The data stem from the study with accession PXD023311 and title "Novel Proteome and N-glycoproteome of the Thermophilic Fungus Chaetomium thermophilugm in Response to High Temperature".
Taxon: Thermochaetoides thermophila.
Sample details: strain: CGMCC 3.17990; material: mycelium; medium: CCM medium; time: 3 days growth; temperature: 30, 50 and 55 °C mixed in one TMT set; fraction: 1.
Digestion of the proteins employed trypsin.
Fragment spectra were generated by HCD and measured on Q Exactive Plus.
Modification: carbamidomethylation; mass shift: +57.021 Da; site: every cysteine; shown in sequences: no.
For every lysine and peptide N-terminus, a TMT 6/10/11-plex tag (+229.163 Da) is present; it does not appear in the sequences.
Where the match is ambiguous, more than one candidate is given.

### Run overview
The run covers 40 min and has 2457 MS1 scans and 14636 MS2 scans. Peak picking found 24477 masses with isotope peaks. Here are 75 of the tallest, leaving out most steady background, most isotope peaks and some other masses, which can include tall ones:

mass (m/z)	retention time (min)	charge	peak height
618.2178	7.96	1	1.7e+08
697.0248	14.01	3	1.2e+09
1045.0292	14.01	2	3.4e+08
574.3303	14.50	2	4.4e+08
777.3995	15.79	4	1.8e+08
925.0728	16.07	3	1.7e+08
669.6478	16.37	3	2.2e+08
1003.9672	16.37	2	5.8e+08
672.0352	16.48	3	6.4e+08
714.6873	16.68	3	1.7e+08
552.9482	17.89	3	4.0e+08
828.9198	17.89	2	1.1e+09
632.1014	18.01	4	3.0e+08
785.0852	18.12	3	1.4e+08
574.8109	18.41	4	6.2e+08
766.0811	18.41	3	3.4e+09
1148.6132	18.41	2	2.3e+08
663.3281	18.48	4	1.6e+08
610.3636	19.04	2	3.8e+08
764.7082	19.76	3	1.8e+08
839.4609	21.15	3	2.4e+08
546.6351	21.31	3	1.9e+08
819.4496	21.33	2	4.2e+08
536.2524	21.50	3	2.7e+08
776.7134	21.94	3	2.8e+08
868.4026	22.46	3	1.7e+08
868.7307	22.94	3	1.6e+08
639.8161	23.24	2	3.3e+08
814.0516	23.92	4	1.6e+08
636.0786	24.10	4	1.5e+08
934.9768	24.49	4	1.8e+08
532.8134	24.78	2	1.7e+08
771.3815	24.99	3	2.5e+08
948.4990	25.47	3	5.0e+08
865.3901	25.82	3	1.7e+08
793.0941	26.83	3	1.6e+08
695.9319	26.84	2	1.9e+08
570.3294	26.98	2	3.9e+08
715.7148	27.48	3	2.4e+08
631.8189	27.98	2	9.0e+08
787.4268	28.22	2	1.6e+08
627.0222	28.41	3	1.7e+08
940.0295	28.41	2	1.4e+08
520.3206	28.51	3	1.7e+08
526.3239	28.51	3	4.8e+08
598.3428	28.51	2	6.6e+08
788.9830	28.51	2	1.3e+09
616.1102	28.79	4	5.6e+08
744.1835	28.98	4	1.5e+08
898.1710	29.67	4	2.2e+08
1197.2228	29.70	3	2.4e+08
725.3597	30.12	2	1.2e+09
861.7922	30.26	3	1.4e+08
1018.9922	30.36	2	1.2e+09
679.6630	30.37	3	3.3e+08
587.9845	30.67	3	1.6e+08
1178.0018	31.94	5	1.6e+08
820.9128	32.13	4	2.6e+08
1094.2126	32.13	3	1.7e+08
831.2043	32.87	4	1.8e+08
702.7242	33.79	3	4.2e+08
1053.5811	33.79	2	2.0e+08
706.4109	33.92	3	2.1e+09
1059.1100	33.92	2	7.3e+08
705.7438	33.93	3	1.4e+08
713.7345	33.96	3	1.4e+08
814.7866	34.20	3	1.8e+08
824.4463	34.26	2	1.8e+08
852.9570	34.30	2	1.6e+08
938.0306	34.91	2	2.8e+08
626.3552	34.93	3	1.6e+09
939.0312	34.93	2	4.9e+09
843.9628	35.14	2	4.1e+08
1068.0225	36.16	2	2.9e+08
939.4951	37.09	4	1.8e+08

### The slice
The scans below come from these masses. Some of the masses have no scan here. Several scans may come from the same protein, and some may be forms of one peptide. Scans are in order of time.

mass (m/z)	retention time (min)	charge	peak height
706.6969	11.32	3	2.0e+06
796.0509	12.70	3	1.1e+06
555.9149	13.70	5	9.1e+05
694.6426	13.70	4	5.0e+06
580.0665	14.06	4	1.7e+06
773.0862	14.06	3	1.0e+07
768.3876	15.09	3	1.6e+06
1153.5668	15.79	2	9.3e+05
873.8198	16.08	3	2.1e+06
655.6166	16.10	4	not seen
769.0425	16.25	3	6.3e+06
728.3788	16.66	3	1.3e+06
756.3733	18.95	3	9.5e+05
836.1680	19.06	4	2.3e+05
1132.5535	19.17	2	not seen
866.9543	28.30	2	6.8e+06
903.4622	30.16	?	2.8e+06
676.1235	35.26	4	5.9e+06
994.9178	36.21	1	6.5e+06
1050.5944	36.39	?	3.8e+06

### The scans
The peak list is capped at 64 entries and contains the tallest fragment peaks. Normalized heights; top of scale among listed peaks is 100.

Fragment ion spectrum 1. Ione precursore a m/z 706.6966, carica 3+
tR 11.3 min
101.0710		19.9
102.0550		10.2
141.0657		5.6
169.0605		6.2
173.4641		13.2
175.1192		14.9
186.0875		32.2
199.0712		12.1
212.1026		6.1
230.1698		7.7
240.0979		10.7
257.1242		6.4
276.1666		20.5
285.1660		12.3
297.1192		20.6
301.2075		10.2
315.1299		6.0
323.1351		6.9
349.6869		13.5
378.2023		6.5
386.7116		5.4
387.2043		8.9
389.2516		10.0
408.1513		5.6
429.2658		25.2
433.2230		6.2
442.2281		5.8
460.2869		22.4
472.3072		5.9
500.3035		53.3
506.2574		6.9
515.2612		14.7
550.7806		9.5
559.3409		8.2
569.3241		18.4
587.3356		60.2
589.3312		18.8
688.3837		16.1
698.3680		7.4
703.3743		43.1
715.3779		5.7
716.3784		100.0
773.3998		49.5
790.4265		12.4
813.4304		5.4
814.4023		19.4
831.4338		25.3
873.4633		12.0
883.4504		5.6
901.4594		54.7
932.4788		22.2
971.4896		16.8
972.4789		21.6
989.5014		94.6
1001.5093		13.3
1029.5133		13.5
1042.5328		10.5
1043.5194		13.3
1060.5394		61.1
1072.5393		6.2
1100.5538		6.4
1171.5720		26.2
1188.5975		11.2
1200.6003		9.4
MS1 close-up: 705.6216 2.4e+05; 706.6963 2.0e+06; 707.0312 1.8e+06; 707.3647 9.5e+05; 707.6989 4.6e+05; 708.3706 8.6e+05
Peptide matches:
1. PAATESSSSVAGQENRAAR (fairly confident)
Protein: Peptidase A1 domain-containing protein (CTHT_0050260, G0SBH2, Chaetomium thermophilum)
Labelled peaks: 101.0710 (Q immonium), 102.0550 (E immonium), 175.1192 (y1), 230.1698 (cleaved tag), 257.1242 (int. AGQ), 297.1192 (int. GQE-H2O), 315.1299 (int. GQE), 349.6869 (y6-H2O^2), 442.2281 (y8-H2O^2), 587.3356 (y5), 698.3680 (y6-H2O), 716.3784 (y6), 883.4504 (y8-H2O), 901.4594 (y8), 1029.5133 (b9-H2O)

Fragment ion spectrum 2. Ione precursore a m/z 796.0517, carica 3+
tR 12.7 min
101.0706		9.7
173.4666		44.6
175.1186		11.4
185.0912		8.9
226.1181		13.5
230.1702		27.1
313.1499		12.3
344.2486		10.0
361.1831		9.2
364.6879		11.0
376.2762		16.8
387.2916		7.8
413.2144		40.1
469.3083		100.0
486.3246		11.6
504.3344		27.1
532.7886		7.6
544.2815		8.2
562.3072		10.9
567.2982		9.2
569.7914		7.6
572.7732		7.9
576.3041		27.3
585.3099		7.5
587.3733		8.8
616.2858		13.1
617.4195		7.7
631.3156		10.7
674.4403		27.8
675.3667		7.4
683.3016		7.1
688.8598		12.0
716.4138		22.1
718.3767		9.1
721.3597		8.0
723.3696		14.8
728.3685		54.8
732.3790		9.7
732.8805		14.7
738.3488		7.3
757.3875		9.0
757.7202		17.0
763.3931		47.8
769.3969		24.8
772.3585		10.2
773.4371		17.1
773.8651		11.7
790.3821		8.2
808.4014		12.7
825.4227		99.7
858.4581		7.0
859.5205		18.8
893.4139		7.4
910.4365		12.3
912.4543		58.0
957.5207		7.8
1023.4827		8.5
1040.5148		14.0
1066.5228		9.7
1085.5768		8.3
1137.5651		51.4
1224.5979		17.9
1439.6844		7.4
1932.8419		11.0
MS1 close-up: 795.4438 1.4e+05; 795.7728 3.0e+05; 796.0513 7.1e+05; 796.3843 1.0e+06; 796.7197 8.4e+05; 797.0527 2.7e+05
Peptide matches:
1. RT(ph)PGPESQSPQSPPSGPTNR (fairly confident)
Protein: PH domain-containing protein (CTHT_0009680, G0S0E0, Chaetomium thermophilum)
Labelled peaks: 101.0706 (Q immonium), 175.1186 (y1), 185.0912 (int. SP), 226.1181 (int. PQ), 230.1702 (cleaved tag), 313.1499 (int. QSP), 361.1831 (b4^2), 364.6879 (y7^2), 413.2144 (y8^2), 469.3083 (b2-H3PO4), 532.7886 (b8-H3PO4^2), 544.2815 (y5), 572.7732 (b8-H2O^2), 576.3041 (b9-H3PO4^2), 616.2858 (b9-H2O^2), 631.3156 (y6), 688.8598 (b11-H3PO4^2), 721.3597 (b4), 728.3685 (y7), 732.3790 (b12-H3PO4^2), 732.8805 (b12-H3PO4^2 iso1), 763.3931 (parent-H3PO4^3), 772.3585 (b12-H2O^2), 790.3821 (parent-NH3^3), 808.4014 (y8-NH3), 825.4227 (y8), 910.4365 (y18^2), 912.4543 (y9), 1023.4827 (y10-NH3), 1040.5148 (y10), 1137.5651 (y11), 1224.5979 (y12), 1439.6844 (y14)

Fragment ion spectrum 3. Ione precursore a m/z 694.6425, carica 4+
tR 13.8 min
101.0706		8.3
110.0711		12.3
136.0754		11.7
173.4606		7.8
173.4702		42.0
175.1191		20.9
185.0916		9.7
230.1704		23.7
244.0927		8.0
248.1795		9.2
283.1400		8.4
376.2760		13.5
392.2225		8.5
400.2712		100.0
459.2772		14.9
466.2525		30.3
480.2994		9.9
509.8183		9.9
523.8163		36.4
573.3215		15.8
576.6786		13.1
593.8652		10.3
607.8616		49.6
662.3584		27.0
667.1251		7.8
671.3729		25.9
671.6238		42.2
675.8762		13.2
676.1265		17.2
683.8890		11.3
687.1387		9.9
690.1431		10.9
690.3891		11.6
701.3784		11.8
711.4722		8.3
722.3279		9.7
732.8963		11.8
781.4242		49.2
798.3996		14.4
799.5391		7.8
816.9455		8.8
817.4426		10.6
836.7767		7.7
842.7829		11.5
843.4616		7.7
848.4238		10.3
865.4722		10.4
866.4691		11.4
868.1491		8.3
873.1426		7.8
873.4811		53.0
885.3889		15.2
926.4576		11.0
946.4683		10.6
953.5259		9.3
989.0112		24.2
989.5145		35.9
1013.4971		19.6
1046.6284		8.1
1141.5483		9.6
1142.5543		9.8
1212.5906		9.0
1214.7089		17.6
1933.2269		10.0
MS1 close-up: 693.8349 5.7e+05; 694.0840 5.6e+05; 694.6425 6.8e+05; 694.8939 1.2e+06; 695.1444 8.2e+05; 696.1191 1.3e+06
Peptide matches:
1. TKSPSSPAPSSSTSTDAPVKR (fairly confident)
Protein: Uncharacterized protein (CTHT_0013260, G0S1E0, Chaetomium thermophilum)
Labelled peaks: 175.1191 (y1), 230.1704 (cleaved tag), 400.2712 (y5^2), 480.2994 (b5^2), 523.8163 (b6^2), 607.8616 (b8^2), 690.1431 (parent-H2O^4), 690.3891 (parent-NH3^4), 711.4722 (y4-NH3), 732.8963 (y12^2), 781.4242 (y13^2), 799.5391 (y5), 816.9455 (y14^2), 817.4426 (y14^2 iso1), 865.4722 (y15^2), 989.0112 (b16^2), 989.5145 (b16^2 iso1), 1046.6284 (b6), 1214.7089 (b8)

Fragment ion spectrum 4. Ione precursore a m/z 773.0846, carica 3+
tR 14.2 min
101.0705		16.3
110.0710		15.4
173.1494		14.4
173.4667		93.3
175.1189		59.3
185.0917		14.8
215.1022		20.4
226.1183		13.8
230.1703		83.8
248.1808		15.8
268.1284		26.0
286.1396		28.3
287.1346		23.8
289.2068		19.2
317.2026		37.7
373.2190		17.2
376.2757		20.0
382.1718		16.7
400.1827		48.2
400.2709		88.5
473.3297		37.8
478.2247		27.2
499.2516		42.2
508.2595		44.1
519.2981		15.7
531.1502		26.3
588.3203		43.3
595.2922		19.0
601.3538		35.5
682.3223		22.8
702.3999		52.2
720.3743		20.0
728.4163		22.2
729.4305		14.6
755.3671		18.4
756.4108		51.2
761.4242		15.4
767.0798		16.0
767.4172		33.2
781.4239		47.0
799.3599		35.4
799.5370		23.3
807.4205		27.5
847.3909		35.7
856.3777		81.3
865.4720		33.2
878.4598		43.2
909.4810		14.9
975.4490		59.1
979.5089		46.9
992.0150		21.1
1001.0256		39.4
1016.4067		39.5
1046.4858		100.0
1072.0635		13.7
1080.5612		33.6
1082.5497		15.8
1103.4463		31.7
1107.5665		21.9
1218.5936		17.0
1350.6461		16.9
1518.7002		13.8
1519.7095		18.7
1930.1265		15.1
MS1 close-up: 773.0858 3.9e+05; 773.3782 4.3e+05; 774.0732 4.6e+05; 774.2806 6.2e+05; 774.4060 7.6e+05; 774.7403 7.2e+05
Against scan 3, this peptide measures about 458.31 Da lighter. Shared peaks include that scan's y1, y5, y5^2, y13^2 and y15^2. Moved by the same mass: that scan's b6 to 588.3203 (b4 here), b8 to 756.4108 (b6 here).
Peptide matches:
1. SPSSPAPSSSTSTDAPVKR (fairly confident)
Protein: Uncharacterized protein (CTHT_0013260, G0S1E0, Chaetomium thermophilum)
Labelled peaks: 175.1189 (y1), 230.1703 (cleaved tag), 289.2068 (a1), 317.2026 (b1), 400.2709 (y5^2), 588.3203 (b4), 728.4163 (a6), 756.4108 (b6), 767.0798 (parent-H2O^3), 767.4172 (parent-NH3^3), 781.4239 (y13^2), 799.5370 (y5), 865.4720 (y15^2), 992.0150 (y18-H2O^2), 1001.0256 (y18^2), 1072.0635 (b18^2), 1518.7002 (b14), 1519.7095 (b14 iso1)

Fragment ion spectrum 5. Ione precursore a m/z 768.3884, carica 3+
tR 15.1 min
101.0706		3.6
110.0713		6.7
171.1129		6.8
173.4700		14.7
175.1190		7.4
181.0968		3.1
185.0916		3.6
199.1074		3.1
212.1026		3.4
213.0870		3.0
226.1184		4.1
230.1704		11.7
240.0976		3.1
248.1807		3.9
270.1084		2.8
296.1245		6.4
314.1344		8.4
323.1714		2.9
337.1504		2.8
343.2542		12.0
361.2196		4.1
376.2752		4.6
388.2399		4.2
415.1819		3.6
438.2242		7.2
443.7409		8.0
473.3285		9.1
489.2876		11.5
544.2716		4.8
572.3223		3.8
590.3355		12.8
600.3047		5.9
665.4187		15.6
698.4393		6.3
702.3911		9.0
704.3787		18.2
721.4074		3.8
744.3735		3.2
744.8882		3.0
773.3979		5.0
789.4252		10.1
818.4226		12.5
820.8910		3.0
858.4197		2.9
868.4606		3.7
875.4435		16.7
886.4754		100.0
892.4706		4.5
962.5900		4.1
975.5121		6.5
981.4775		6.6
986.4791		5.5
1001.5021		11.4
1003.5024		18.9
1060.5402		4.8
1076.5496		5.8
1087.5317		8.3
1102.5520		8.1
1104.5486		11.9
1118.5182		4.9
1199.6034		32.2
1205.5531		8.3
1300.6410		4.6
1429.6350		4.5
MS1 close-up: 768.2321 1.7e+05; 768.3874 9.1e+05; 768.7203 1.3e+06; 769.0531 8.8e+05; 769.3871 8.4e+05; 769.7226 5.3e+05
Peptide matches:
1. GTTTNNGQTPTDPSGGQVSVR (confident)
Protein: Pumilio domain-containing protein (CTHT_0002090, G0RZ87, Chaetomium thermophilum)
Labelled peaks: 101.0706 (Q immonium), 171.1129 (int. TP-CO), 175.1190 (y1), 181.0968 (int. TP-H2O), 185.0916 (int. PS), 199.1074 (int. TP), 213.0870 (int. DP), 230.1704 (cleaved tag), 296.1245 (int. PTD-H2O), 314.1344 (int. PTD), 361.2196 (y3), 388.2399 (b2), 415.1819 (int. TPTD), 443.7409 (y9^2), 489.2876 (b3), 572.3223 (b4-H2O), 590.3355 (b4), 600.3047 (y12^2), 702.3911 (y7), 704.3787 (b5), 789.4252 (y8), 818.4226 (b6), 858.4197 (b7-NH3), 868.4606 (y9-H2O), 875.4435 (b7), 886.4754 (y9), 975.5121 (a8), 986.4791 (b8-NH3), 1001.5021 (y10), 1003.5024 (b8), 1076.5496 (a9), 1087.5317 (b9-NH3), 1102.5520 (y11), 1104.5486 (b9), 1199.6034 (y12), 1300.6410 (y13)

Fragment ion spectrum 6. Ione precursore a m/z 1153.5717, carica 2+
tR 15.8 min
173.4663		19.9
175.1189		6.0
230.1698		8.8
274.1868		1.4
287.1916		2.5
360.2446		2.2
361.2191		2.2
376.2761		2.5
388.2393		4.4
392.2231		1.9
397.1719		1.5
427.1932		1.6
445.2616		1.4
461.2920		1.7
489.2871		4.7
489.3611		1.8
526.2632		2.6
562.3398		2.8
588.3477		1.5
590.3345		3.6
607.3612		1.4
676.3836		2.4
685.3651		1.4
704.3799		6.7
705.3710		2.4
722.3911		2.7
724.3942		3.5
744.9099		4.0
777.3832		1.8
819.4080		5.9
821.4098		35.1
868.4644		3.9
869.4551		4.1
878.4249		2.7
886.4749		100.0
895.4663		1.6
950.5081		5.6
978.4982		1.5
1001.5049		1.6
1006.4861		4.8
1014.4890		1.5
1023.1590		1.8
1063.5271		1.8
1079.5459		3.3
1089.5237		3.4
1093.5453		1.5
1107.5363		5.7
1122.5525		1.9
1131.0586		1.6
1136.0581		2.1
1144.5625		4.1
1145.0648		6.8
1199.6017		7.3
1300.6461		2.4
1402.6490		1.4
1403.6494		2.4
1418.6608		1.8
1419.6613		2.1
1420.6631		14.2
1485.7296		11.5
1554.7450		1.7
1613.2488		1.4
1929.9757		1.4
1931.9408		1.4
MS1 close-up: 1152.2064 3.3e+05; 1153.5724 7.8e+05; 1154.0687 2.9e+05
Peptide matches:
1. GTTTNN(deam)GQTPTDPSGGQVSVR isolated at M+2 (fairly confident)
Protein: Pumilio domain-containing protein (CTHT_0002090, G0RZ87, Chaetomium thermophilum)
Labelled peaks: 175.1189 (y1), 230.1698 (cleaved tag), 274.1868 (y2), 287.1916 (b1), 360.2446 (a2), 361.2191 (y3), 388.2393 (b2), 427.1932 (int. PSGGQ), 461.2920 (a3), 489.2871 (b3), 526.2632 (int. PSGGQV), 562.3398 (a4), 588.3477 (y5), 590.3345 (b4), 676.3836 (a5), 685.3651 (y7-NH3), 704.3799 (b5), 819.4080 (b6), 868.4644 (y9-H2O), 869.4551 (y9-NH3), 886.4749 (y9), 1001.5049 (y10), 1199.6017 (y12), 1300.6461 (y13), 1418.6608 (b12), 1419.6613 (b12 iso1), 1420.6631 (b12 iso2), 1485.7296 (y15)

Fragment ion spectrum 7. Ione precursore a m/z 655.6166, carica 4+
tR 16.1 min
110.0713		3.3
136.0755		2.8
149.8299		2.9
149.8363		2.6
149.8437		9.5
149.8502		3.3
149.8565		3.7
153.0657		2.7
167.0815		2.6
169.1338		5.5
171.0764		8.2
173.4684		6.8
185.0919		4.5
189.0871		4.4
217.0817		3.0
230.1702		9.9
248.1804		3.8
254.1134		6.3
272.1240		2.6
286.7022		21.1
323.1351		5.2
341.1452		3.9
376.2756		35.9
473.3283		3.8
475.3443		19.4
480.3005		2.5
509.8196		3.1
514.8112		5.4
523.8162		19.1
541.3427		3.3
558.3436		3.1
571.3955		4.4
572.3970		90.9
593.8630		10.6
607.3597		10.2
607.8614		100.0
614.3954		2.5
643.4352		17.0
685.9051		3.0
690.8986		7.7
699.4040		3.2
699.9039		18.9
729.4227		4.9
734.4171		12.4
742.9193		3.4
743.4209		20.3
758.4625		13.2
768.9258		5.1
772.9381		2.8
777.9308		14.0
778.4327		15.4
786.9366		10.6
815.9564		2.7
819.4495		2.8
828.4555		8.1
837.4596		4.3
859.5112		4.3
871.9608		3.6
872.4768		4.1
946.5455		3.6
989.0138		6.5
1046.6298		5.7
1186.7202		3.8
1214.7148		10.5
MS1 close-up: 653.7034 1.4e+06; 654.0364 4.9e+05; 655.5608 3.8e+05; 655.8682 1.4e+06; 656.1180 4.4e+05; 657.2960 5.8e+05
Compared with scan 3, this peptide measures about 156.10 Da lighter. Recurring here: that scan's b5^2, b6, b6^2, b8, b8^2 and b16^2. Moved by the same mass: that scan's y5 to 643.4352 (y4 here).
Peptide matches:
1. TKSPSSPAPSSSTSTDAPVK (confident)
Protein: Uncharacterized protein (CTHT_0013260, G0S1E0, Chaetomium thermophilum)
Labelled peaks: 167.0815 (int. SP-H2O), 171.0764 (int. ST-H2O), 185.0919 (int. SP), 189.0871 (int. ST), 217.0817 (int. TD), 230.1702 (cleaved tag), 254.1134 (int. SPS-H2O), 272.1240 (int. SPS), 286.7022 (y3^2), 376.2756 (y1), 475.3443 (y2), 480.3005 (b5^2), 514.8112 (b6-H2O^2), 523.8162 (b6^2), 572.3970 (y3), 607.8614 (b8^2), 643.4352 (y4), 690.8986 (b10-H2O^2), 699.9039 (b10^2), 734.4171 (b11-H2O^2), 743.4209 (b11^2), 758.4625 (y5), 777.9308 (b12-H2O^2), 778.4327 (b12-H2O^2 iso1), 786.9366 (b12^2), 828.4555 (b13-H2O^2), 837.4596 (b13^2), 859.5112 (y6), 946.5455 (y7), 989.0138 (b16^2), 1046.6298 (b6), 1186.7202 (a8), 1214.7148 (b8)

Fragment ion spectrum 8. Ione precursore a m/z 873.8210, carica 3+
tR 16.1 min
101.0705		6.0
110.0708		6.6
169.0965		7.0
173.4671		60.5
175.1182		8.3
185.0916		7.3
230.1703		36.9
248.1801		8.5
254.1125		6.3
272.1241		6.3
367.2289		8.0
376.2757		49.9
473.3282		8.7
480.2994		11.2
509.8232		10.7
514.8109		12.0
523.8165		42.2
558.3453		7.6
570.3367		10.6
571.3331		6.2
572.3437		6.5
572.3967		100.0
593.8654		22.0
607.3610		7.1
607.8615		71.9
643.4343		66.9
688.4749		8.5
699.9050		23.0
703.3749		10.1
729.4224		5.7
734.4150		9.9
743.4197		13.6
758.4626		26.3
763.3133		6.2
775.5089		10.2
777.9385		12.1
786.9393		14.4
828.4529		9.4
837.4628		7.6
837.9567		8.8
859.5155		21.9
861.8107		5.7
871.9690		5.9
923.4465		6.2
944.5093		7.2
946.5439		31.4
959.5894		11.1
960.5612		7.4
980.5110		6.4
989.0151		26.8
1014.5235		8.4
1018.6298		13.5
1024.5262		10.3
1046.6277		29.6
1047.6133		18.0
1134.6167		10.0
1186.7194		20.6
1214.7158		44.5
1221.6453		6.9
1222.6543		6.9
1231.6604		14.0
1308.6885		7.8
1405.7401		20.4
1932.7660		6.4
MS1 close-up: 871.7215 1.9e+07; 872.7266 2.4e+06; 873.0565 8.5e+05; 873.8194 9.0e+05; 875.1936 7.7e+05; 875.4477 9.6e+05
The same neutral mass as scan 7, in a different charge state and at about the same time. Shared peaks include scan 7's b13^2, b16^2, y1, y3, y4, y5, y6 and y7.
Peptide matches:
1. TKSPSSPAPSSSTSTDAPVK (confident)
Protein: Uncharacterized protein (CTHT_0013260, G0S1E0, Chaetomium thermophilum)
Labelled peaks: 169.0965 (int. PA), 185.0916 (int. SP), 230.1703 (cleaved tag), 254.1125 (int. SPS-H2O), 272.1241 (int. SPS), 376.2757 (y1), 480.2994 (b5^2), 514.8109 (b6-H2O^2), 523.8165 (b6^2), 572.3437 (b7^2), 572.3967 (y3), 607.8615 (b8^2), 643.4343 (y4), 688.4749 (b2), 699.9050 (b10^2), 703.3749 (y12^2), 734.4150 (b11-H2O^2), 743.4197 (b11^2), 758.4626 (y5), 775.5089 (b3), 777.9385 (b12-H2O^2), 786.9393 (b12^2), 828.4529 (b13-H2O^2), 837.4628 (b13^2), 859.5155 (y6), 871.9690 (b14-H2O^2), 946.5439 (y7), 959.5894 (b5), 980.5110 (b16-NH3^2), 989.0151 (b16^2), 1018.6298 (a6), 1024.5262 (b17^2), 1046.6277 (b6), 1134.6167 (y9), 1186.7194 (a8), 1214.7158 (b8), 1221.6453 (y10), 1222.6543 (y10 iso1), 1308.6885 (y11), 1405.7401 (y12)

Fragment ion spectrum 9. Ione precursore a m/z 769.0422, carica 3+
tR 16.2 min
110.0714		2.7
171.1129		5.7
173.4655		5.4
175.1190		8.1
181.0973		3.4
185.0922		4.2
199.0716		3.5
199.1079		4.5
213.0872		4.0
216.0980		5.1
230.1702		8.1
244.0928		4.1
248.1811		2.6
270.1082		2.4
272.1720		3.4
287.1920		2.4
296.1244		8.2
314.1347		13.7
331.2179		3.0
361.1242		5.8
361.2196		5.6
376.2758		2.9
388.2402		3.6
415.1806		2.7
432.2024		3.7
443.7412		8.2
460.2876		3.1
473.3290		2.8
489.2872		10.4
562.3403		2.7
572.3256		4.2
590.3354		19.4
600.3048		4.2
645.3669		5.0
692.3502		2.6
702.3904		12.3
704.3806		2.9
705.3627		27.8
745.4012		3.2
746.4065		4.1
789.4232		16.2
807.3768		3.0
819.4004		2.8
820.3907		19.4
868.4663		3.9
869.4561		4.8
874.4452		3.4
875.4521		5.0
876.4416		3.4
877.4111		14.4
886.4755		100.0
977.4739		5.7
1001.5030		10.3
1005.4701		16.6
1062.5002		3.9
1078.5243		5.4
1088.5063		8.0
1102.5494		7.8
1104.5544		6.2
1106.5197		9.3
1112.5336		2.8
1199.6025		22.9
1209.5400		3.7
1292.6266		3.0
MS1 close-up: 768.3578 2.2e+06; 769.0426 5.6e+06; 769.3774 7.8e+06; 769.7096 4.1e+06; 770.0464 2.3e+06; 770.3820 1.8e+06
Against scan 5, the neutral mass is about 1.96 Da heavier. Shared peaks include that scan's y7, y8, y9, y9^2, y10, y11, y12 and y12^2. Shifted by that mass: scan 5's b6 to 820.3907, b7 to 877.4111, b8 to 1005.4701, b9 to 1106.5197.
Peptide matches:
1. GTTTN(deam)N(deam)GQTPTDPSGGQVSVR (confident)
Protein: Pumilio domain-containing protein (CTHT_0002090, G0RZ87, Chaetomium thermophilum)
Labelled peaks: 171.1129 (int. TP-CO), 175.1190 (y1), 181.0973 (int. TP-H2O), 185.0922 (int. PS), 199.1079 (int. TP), 213.0872 (int. DP), 230.1702 (cleaved tag), 287.1920 (b1), 296.1244 (int. PTD-H2O), 314.1347 (int. PTD), 361.2196 (y3), 388.2402 (b2), 415.1806 (int. TPTD), 443.7412 (y9^2), 460.2876 (y4), 489.2872 (b3), 562.3403 (a4), 572.3256 (b4-H2O), 590.3354 (b4), 600.3048 (y12^2), 645.3669 (y6), 702.3904 (y7), 705.3627 (b5), 789.4232 (y8), 820.3907 (b6), 868.4663 (y9-H2O), 869.4561 (y9-NH3), 877.4111 (b7), 886.4755 (y9), 977.4739 (a8), 1001.5030 (y10), 1005.4701 (b8), 1078.5243 (a9), 1088.5063 (b9-H2O), 1102.5494 (y11), 1106.5197 (b9), 1199.6025 (y12)

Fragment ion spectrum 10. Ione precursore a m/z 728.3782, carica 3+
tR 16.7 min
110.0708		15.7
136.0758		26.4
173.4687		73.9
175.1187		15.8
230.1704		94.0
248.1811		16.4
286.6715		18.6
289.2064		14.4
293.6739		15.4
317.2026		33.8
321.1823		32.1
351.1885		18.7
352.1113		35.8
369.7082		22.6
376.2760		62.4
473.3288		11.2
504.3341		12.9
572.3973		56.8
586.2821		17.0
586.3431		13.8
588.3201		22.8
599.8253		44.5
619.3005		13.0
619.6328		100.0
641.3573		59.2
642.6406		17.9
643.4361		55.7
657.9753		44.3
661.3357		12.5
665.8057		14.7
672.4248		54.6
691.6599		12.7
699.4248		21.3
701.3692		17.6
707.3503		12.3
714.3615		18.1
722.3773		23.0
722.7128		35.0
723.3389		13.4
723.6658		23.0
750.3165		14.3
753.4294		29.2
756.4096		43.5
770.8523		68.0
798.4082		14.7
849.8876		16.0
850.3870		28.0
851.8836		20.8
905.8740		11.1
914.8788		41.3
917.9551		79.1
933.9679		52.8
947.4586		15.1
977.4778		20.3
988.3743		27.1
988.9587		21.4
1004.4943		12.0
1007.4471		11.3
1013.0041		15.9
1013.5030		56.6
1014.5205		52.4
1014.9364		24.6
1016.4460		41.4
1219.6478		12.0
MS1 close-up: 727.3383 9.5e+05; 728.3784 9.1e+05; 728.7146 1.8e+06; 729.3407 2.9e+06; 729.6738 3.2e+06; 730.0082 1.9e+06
Peptide matches:
1. SPSSPAPSSSTSTDAPVK with a sodium ion in place of a proton (+21.982 Da) (unlocalised) (tentative)
Protein: Uncharacterized protein (CTHT_0013260, G0S1E0, Chaetomium thermophilum), if the peptide is right
Labelled peaks: 230.1704 (cleaved tag), 289.2064 (a1), 317.2026 (b1), 376.2760 (y1), 572.3973 (y3), 588.3201 (b4), 643.4361 (y4), 714.3615 (y12^2), 722.3773 (parent-H2O^3), 722.7128 (parent-H2O^3 iso1), 756.4096 (b6), 798.4082 (y14^2), 933.9679 (y17^2)

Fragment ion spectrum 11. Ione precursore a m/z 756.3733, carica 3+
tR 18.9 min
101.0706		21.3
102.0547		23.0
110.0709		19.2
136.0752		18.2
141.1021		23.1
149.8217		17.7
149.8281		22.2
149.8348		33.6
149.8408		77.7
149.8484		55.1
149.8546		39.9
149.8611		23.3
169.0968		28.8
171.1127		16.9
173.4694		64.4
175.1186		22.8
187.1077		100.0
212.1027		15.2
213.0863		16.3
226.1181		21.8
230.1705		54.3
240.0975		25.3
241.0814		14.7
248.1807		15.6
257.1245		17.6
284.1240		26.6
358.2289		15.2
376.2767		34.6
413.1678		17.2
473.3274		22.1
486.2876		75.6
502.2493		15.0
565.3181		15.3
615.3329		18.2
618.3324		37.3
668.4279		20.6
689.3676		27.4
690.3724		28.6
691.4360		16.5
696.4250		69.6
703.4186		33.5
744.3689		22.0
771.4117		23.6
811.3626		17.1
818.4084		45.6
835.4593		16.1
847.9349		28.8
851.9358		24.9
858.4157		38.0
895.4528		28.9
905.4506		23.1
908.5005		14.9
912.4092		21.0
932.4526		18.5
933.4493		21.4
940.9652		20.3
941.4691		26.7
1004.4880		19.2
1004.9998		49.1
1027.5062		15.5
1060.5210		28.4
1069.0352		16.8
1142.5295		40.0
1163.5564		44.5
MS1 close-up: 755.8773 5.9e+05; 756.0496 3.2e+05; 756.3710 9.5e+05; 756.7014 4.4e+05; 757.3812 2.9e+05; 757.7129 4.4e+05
Peptide matches:
1. QQPIPDATNSATTEEYNR isolated at M+3 (leaning)
2. QQPIPDATN(deam)SATTEEYNR isolated at M+2 (doubtful)
Deamidation and a 13C precursor both add about 1 Da.
Protein: Galactokinase (CTHT_0031320, G0S4K4, Chaetomium thermophilum)
Labelled peaks (best match): 101.0706 (Q immonium), 102.0547 (E immonium), 136.0752 (Y immonium), 175.1186 (y1), 230.1705 (cleaved tag), 358.2289 (b1), 486.2876 (b2), 668.4279 (a4), 696.4250 (b4), 811.3626 (y6), 908.5005 (b6), 912.4092 (y7)

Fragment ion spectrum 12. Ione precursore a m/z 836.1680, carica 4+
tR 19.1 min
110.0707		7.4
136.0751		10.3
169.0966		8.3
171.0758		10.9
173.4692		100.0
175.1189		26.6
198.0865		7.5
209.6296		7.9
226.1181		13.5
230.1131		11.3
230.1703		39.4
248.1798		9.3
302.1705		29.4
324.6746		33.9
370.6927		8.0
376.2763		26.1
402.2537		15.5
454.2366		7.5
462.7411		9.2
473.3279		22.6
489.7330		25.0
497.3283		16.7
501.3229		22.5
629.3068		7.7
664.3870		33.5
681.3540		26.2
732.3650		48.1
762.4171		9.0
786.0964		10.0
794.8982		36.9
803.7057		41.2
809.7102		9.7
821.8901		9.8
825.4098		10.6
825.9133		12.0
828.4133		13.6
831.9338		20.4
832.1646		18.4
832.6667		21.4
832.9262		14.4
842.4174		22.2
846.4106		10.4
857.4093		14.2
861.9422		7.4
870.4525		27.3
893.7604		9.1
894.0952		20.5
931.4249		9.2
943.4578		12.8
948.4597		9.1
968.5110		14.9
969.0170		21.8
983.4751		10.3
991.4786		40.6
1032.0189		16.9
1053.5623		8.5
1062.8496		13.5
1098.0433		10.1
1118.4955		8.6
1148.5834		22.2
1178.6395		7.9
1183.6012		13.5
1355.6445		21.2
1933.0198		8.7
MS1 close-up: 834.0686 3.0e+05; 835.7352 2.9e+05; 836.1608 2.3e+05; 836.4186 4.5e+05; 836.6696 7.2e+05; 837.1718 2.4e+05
Peptide matches:
1. TAVYPSGQNGRPPPSPVLGSGDNTDTESRR (fairly confident)
Protein: Putative GTPase-activating protein (CTHT_0009520, G0S0C4, Chaetomium thermophilum)
Labelled peaks: 136.0751 (Y immonium), 175.1189 (y1), 209.6296 (y3^2), 230.1703 (cleaved tag), 324.6746 (y5^2), 402.2537 (b2), 473.3279 (a3), 489.7330 (y8^2), 501.3229 (b3), 664.3870 (b4), 732.3650 (y21^3), 846.4106 (y7-H2O), 991.4786 (y19^2), 1098.0433 (y21^2)

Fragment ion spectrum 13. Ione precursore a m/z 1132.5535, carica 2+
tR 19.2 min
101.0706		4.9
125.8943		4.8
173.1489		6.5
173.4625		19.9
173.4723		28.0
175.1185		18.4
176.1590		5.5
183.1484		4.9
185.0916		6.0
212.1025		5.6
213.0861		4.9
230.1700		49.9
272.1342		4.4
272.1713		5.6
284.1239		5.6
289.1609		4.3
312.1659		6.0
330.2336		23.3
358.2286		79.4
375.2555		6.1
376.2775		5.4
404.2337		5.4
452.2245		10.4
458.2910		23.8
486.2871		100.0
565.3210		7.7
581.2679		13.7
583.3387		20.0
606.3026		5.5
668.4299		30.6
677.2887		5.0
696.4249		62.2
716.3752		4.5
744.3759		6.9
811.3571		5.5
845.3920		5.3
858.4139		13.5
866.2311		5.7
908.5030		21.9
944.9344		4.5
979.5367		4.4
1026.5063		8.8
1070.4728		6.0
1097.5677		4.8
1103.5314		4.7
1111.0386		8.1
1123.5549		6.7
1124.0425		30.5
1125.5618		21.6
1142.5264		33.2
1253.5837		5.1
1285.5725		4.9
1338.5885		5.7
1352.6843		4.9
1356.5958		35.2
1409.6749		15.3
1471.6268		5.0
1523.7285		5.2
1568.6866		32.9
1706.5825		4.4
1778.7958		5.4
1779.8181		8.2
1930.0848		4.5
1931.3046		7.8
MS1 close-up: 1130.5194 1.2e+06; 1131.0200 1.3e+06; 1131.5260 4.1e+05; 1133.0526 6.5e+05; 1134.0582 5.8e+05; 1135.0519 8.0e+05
Peptide matches:
1. QQPIPDATNSATTEEYNR (confident)
Protein: Galactokinase (CTHT_0031320, G0S4K4, Chaetomium thermophilum)
Labelled peaks: 101.0706 (Q immonium), 175.1185 (y1), 185.0916 (int. PD-CO), 213.0861 (int. PD), 230.1700 (cleaved tag), 272.1342 (y2-NH3), 284.1239 (int. PDA), 289.1609 (y2), 330.2336 (a1), 358.2286 (b1), 452.2245 (y3), 458.2910 (a2), 486.2871 (b2), 581.2679 (y4), 583.3387 (b3), 668.4299 (a4), 696.4249 (b4), 811.3571 (y6), 908.5030 (b6), 944.9344 (y17-H2O^2), 979.5367 (b7), 1070.4728 (y9), 1123.5549 (parent-H2O^2), 1124.0425 (parent-NH3^2), 1285.5725 (y11), 1338.5885 (y12-H2O), 1356.5958 (y12), 1471.6268 (y13), 1568.6866 (y14)

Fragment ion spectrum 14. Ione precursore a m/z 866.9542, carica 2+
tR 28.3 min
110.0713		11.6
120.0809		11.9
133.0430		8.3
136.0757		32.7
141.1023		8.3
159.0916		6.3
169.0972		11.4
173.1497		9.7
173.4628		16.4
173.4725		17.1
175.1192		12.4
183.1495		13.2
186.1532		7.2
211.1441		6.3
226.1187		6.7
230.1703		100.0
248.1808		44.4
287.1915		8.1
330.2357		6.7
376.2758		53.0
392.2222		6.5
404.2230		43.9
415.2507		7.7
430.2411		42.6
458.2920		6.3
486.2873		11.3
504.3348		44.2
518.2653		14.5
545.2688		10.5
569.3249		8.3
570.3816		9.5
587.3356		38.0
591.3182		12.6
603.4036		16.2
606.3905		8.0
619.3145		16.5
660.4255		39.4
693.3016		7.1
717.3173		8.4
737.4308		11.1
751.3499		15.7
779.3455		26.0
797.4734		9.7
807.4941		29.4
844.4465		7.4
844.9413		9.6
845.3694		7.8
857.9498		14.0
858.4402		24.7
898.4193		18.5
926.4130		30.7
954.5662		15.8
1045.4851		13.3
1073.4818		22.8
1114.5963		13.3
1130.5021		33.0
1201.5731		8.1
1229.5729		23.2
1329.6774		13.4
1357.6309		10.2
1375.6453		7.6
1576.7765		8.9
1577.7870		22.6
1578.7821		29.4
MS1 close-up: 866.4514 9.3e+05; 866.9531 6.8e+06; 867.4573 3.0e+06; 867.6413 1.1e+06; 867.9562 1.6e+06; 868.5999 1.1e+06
Peptide matches:
1. GN(deam)NTCFFGVQK isolated at M+2 (leaning)
2. GNN(deam)TCFFGVQK isolated at M+2 (doubtful)
3. GNNTCFFGVQK isolated at M+3 (doubtful)
Deamidation and a 13C precursor both add about 1 Da.
Protein: Peptidase A1 domain-containing protein (CTHT_0050260, G0SBH2, Chaetomium thermophilum)
Labelled peaks (best match): 120.0809 (F immonium), 133.0430 (C(cam) immonium), 230.1703 (cleaved tag), 287.1915 (b1), 376.2758 (y1), 504.3348 (y2), 603.4036 (y3), 660.4255 (y4), 807.4941 (y5), 954.5662 (y6), 1114.5963 (y7), 1329.6774 (y9)

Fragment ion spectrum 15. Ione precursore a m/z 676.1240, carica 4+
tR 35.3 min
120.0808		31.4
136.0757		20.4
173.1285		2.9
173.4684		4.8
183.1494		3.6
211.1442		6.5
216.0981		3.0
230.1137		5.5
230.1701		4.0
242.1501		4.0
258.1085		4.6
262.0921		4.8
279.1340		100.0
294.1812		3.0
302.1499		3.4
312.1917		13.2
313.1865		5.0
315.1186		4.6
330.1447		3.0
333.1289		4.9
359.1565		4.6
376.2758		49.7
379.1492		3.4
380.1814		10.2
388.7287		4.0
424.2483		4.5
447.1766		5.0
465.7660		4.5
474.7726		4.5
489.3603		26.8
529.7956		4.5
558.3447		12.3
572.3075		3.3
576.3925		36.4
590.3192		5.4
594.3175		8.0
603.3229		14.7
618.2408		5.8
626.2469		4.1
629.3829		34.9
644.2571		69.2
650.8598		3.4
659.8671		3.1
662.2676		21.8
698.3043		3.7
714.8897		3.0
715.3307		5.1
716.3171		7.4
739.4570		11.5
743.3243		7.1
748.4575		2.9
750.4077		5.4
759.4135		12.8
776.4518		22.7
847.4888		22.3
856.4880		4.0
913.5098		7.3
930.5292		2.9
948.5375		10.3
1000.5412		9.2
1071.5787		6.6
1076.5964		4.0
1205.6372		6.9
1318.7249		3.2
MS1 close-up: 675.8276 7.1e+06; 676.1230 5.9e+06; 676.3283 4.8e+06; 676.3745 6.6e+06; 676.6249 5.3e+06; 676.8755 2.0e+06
Peptide matches:
1. ISQAFATQELQALASGN(deam)YSIK isolated at M+2 (tentative)
2. ISQAFATQELQALASGNYSIK isolated at M+3 (doubtful)
Deamidation and a 13C precursor both add about 1 Da.
Protein: Metalloprotease MEP1-like protein (CTHT_0064060, G0SEK4, Chaetomium thermophilum)
Labelled peaks (best match): 120.0808 (F immonium), 136.0757 (Y immonium), 216.0981 (int. SQ), 230.1137 (int. TQ), 230.1701 (cleaved tag), 242.1501 (int. LQ), 258.1085 (int. QE), 313.1865 (int. LQA), 359.1565 (int. TQE), 376.2758 (y1), 489.3603 (y2), 558.3447 (b3), 576.3925 (y3), 629.3829 (b4), 739.4570 (y4), 748.4575 (a5), 776.4518 (b5), 847.4888 (b6), 930.5292 (b7-H2O), 948.5375 (b7), 1071.5787 (y18^2), 1076.5964 (b8), 1205.6372 (b9), 1318.7249 (b10)

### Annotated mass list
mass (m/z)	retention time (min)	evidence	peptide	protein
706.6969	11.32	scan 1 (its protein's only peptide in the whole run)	PAATESSSSVAGQENRAAR	Peptidase A1 domain-containing protein (G0SBH2) (rests on one peptide)
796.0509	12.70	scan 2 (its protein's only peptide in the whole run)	RT(ph)PGPESQSPQSPPSGPTNR	PH domain-containing protein (G0S0E0) (rests on one peptide)
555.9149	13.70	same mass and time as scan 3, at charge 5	TKSPSSPAPSSSTSTDAPVKR	Uncharacterized protein (G0S1E0)
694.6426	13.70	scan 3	TKSPSSPAPSSSTSTDAPVKR	Uncharacterized protein (G0S1E0)
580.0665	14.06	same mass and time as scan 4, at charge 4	SPSSPAPSSSTSTDAPVKR	Uncharacterized protein (G0S1E0)
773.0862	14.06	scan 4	SPSSPAPSSSTSTDAPVKR	Uncharacterized protein (G0S1E0)
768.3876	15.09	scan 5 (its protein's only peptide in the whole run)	GTTTNNGQTPTDPSGGQVSVR	Pumilio domain-containing protein (G0RZ87) (rests on one peptide)
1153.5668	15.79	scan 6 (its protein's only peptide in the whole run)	GTTTNN(deam)GQTPTDPSGGQVSVR isolated at M+2	Pumilio domain-containing protein (G0RZ87) (rests on one peptide)
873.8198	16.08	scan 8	TKSPSSPAPSSSTSTDAPVK	Uncharacterized protein (G0S1E0)
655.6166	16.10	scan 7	TKSPSSPAPSSSTSTDAPVK	Uncharacterized protein (G0S1E0)
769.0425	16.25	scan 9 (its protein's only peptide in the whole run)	GTTTN(deam)N(deam)GQTPTDPSGGQVSVR	Pumilio domain-containing protein (G0RZ87) (rests on one peptide)
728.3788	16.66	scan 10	SPSSPAPSSSTSTDAPVK + a sodium ion in place of a proton (+21.982 Da) (site open) (only a guess)	Uncharacterized protein (G0S1E0), if the peptide is right
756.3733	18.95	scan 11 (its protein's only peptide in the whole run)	QQPIPDATNSATTEEYNR isolated at M+3 (uncertain)	Galactokinase (G0S4K4) (rests on one peptide)
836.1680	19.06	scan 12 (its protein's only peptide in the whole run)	TAVYPSGQNGRPPPSPVLGSGDNTDTESRR	Putative GTPase-activating protein (G0S0C4) (rests on one peptide)
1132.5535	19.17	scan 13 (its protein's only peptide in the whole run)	QQPIPDATNSATTEEYNR	Galactokinase (G0S4K4) (rests on one peptide)
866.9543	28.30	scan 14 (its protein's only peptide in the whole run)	GN(deam)NTCFFGVQK isolated at M+2 (uncertain)	Peptidase A1 domain-containing protein (G0SBH2) (rests on one peptide)
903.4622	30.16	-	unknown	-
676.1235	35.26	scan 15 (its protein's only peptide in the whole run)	ISQAFATQELQALASGN(deam)YSIK isolated at M+2 (uncertain)	Metalloprotease MEP1-like protein (G0SEK4) (rests on one peptide)
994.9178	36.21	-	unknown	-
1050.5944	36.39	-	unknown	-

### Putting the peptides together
- Scans 1 and 14: 2 peptides of Peptidase A1 domain-containing protein (CTHT_0050260, G0SBH2, Chaetomium thermophilum). These scans cover residues 381-391 and 539-557 of its 558 residues.
- Scans 3, 4, 7 and 8: 3 peptides of Uncharacterized protein (CTHT_0013260, G0S1E0, Chaetomium thermophilum). These scans cover residues 5-25 of its 222 residues. Scan 10 may belong here too.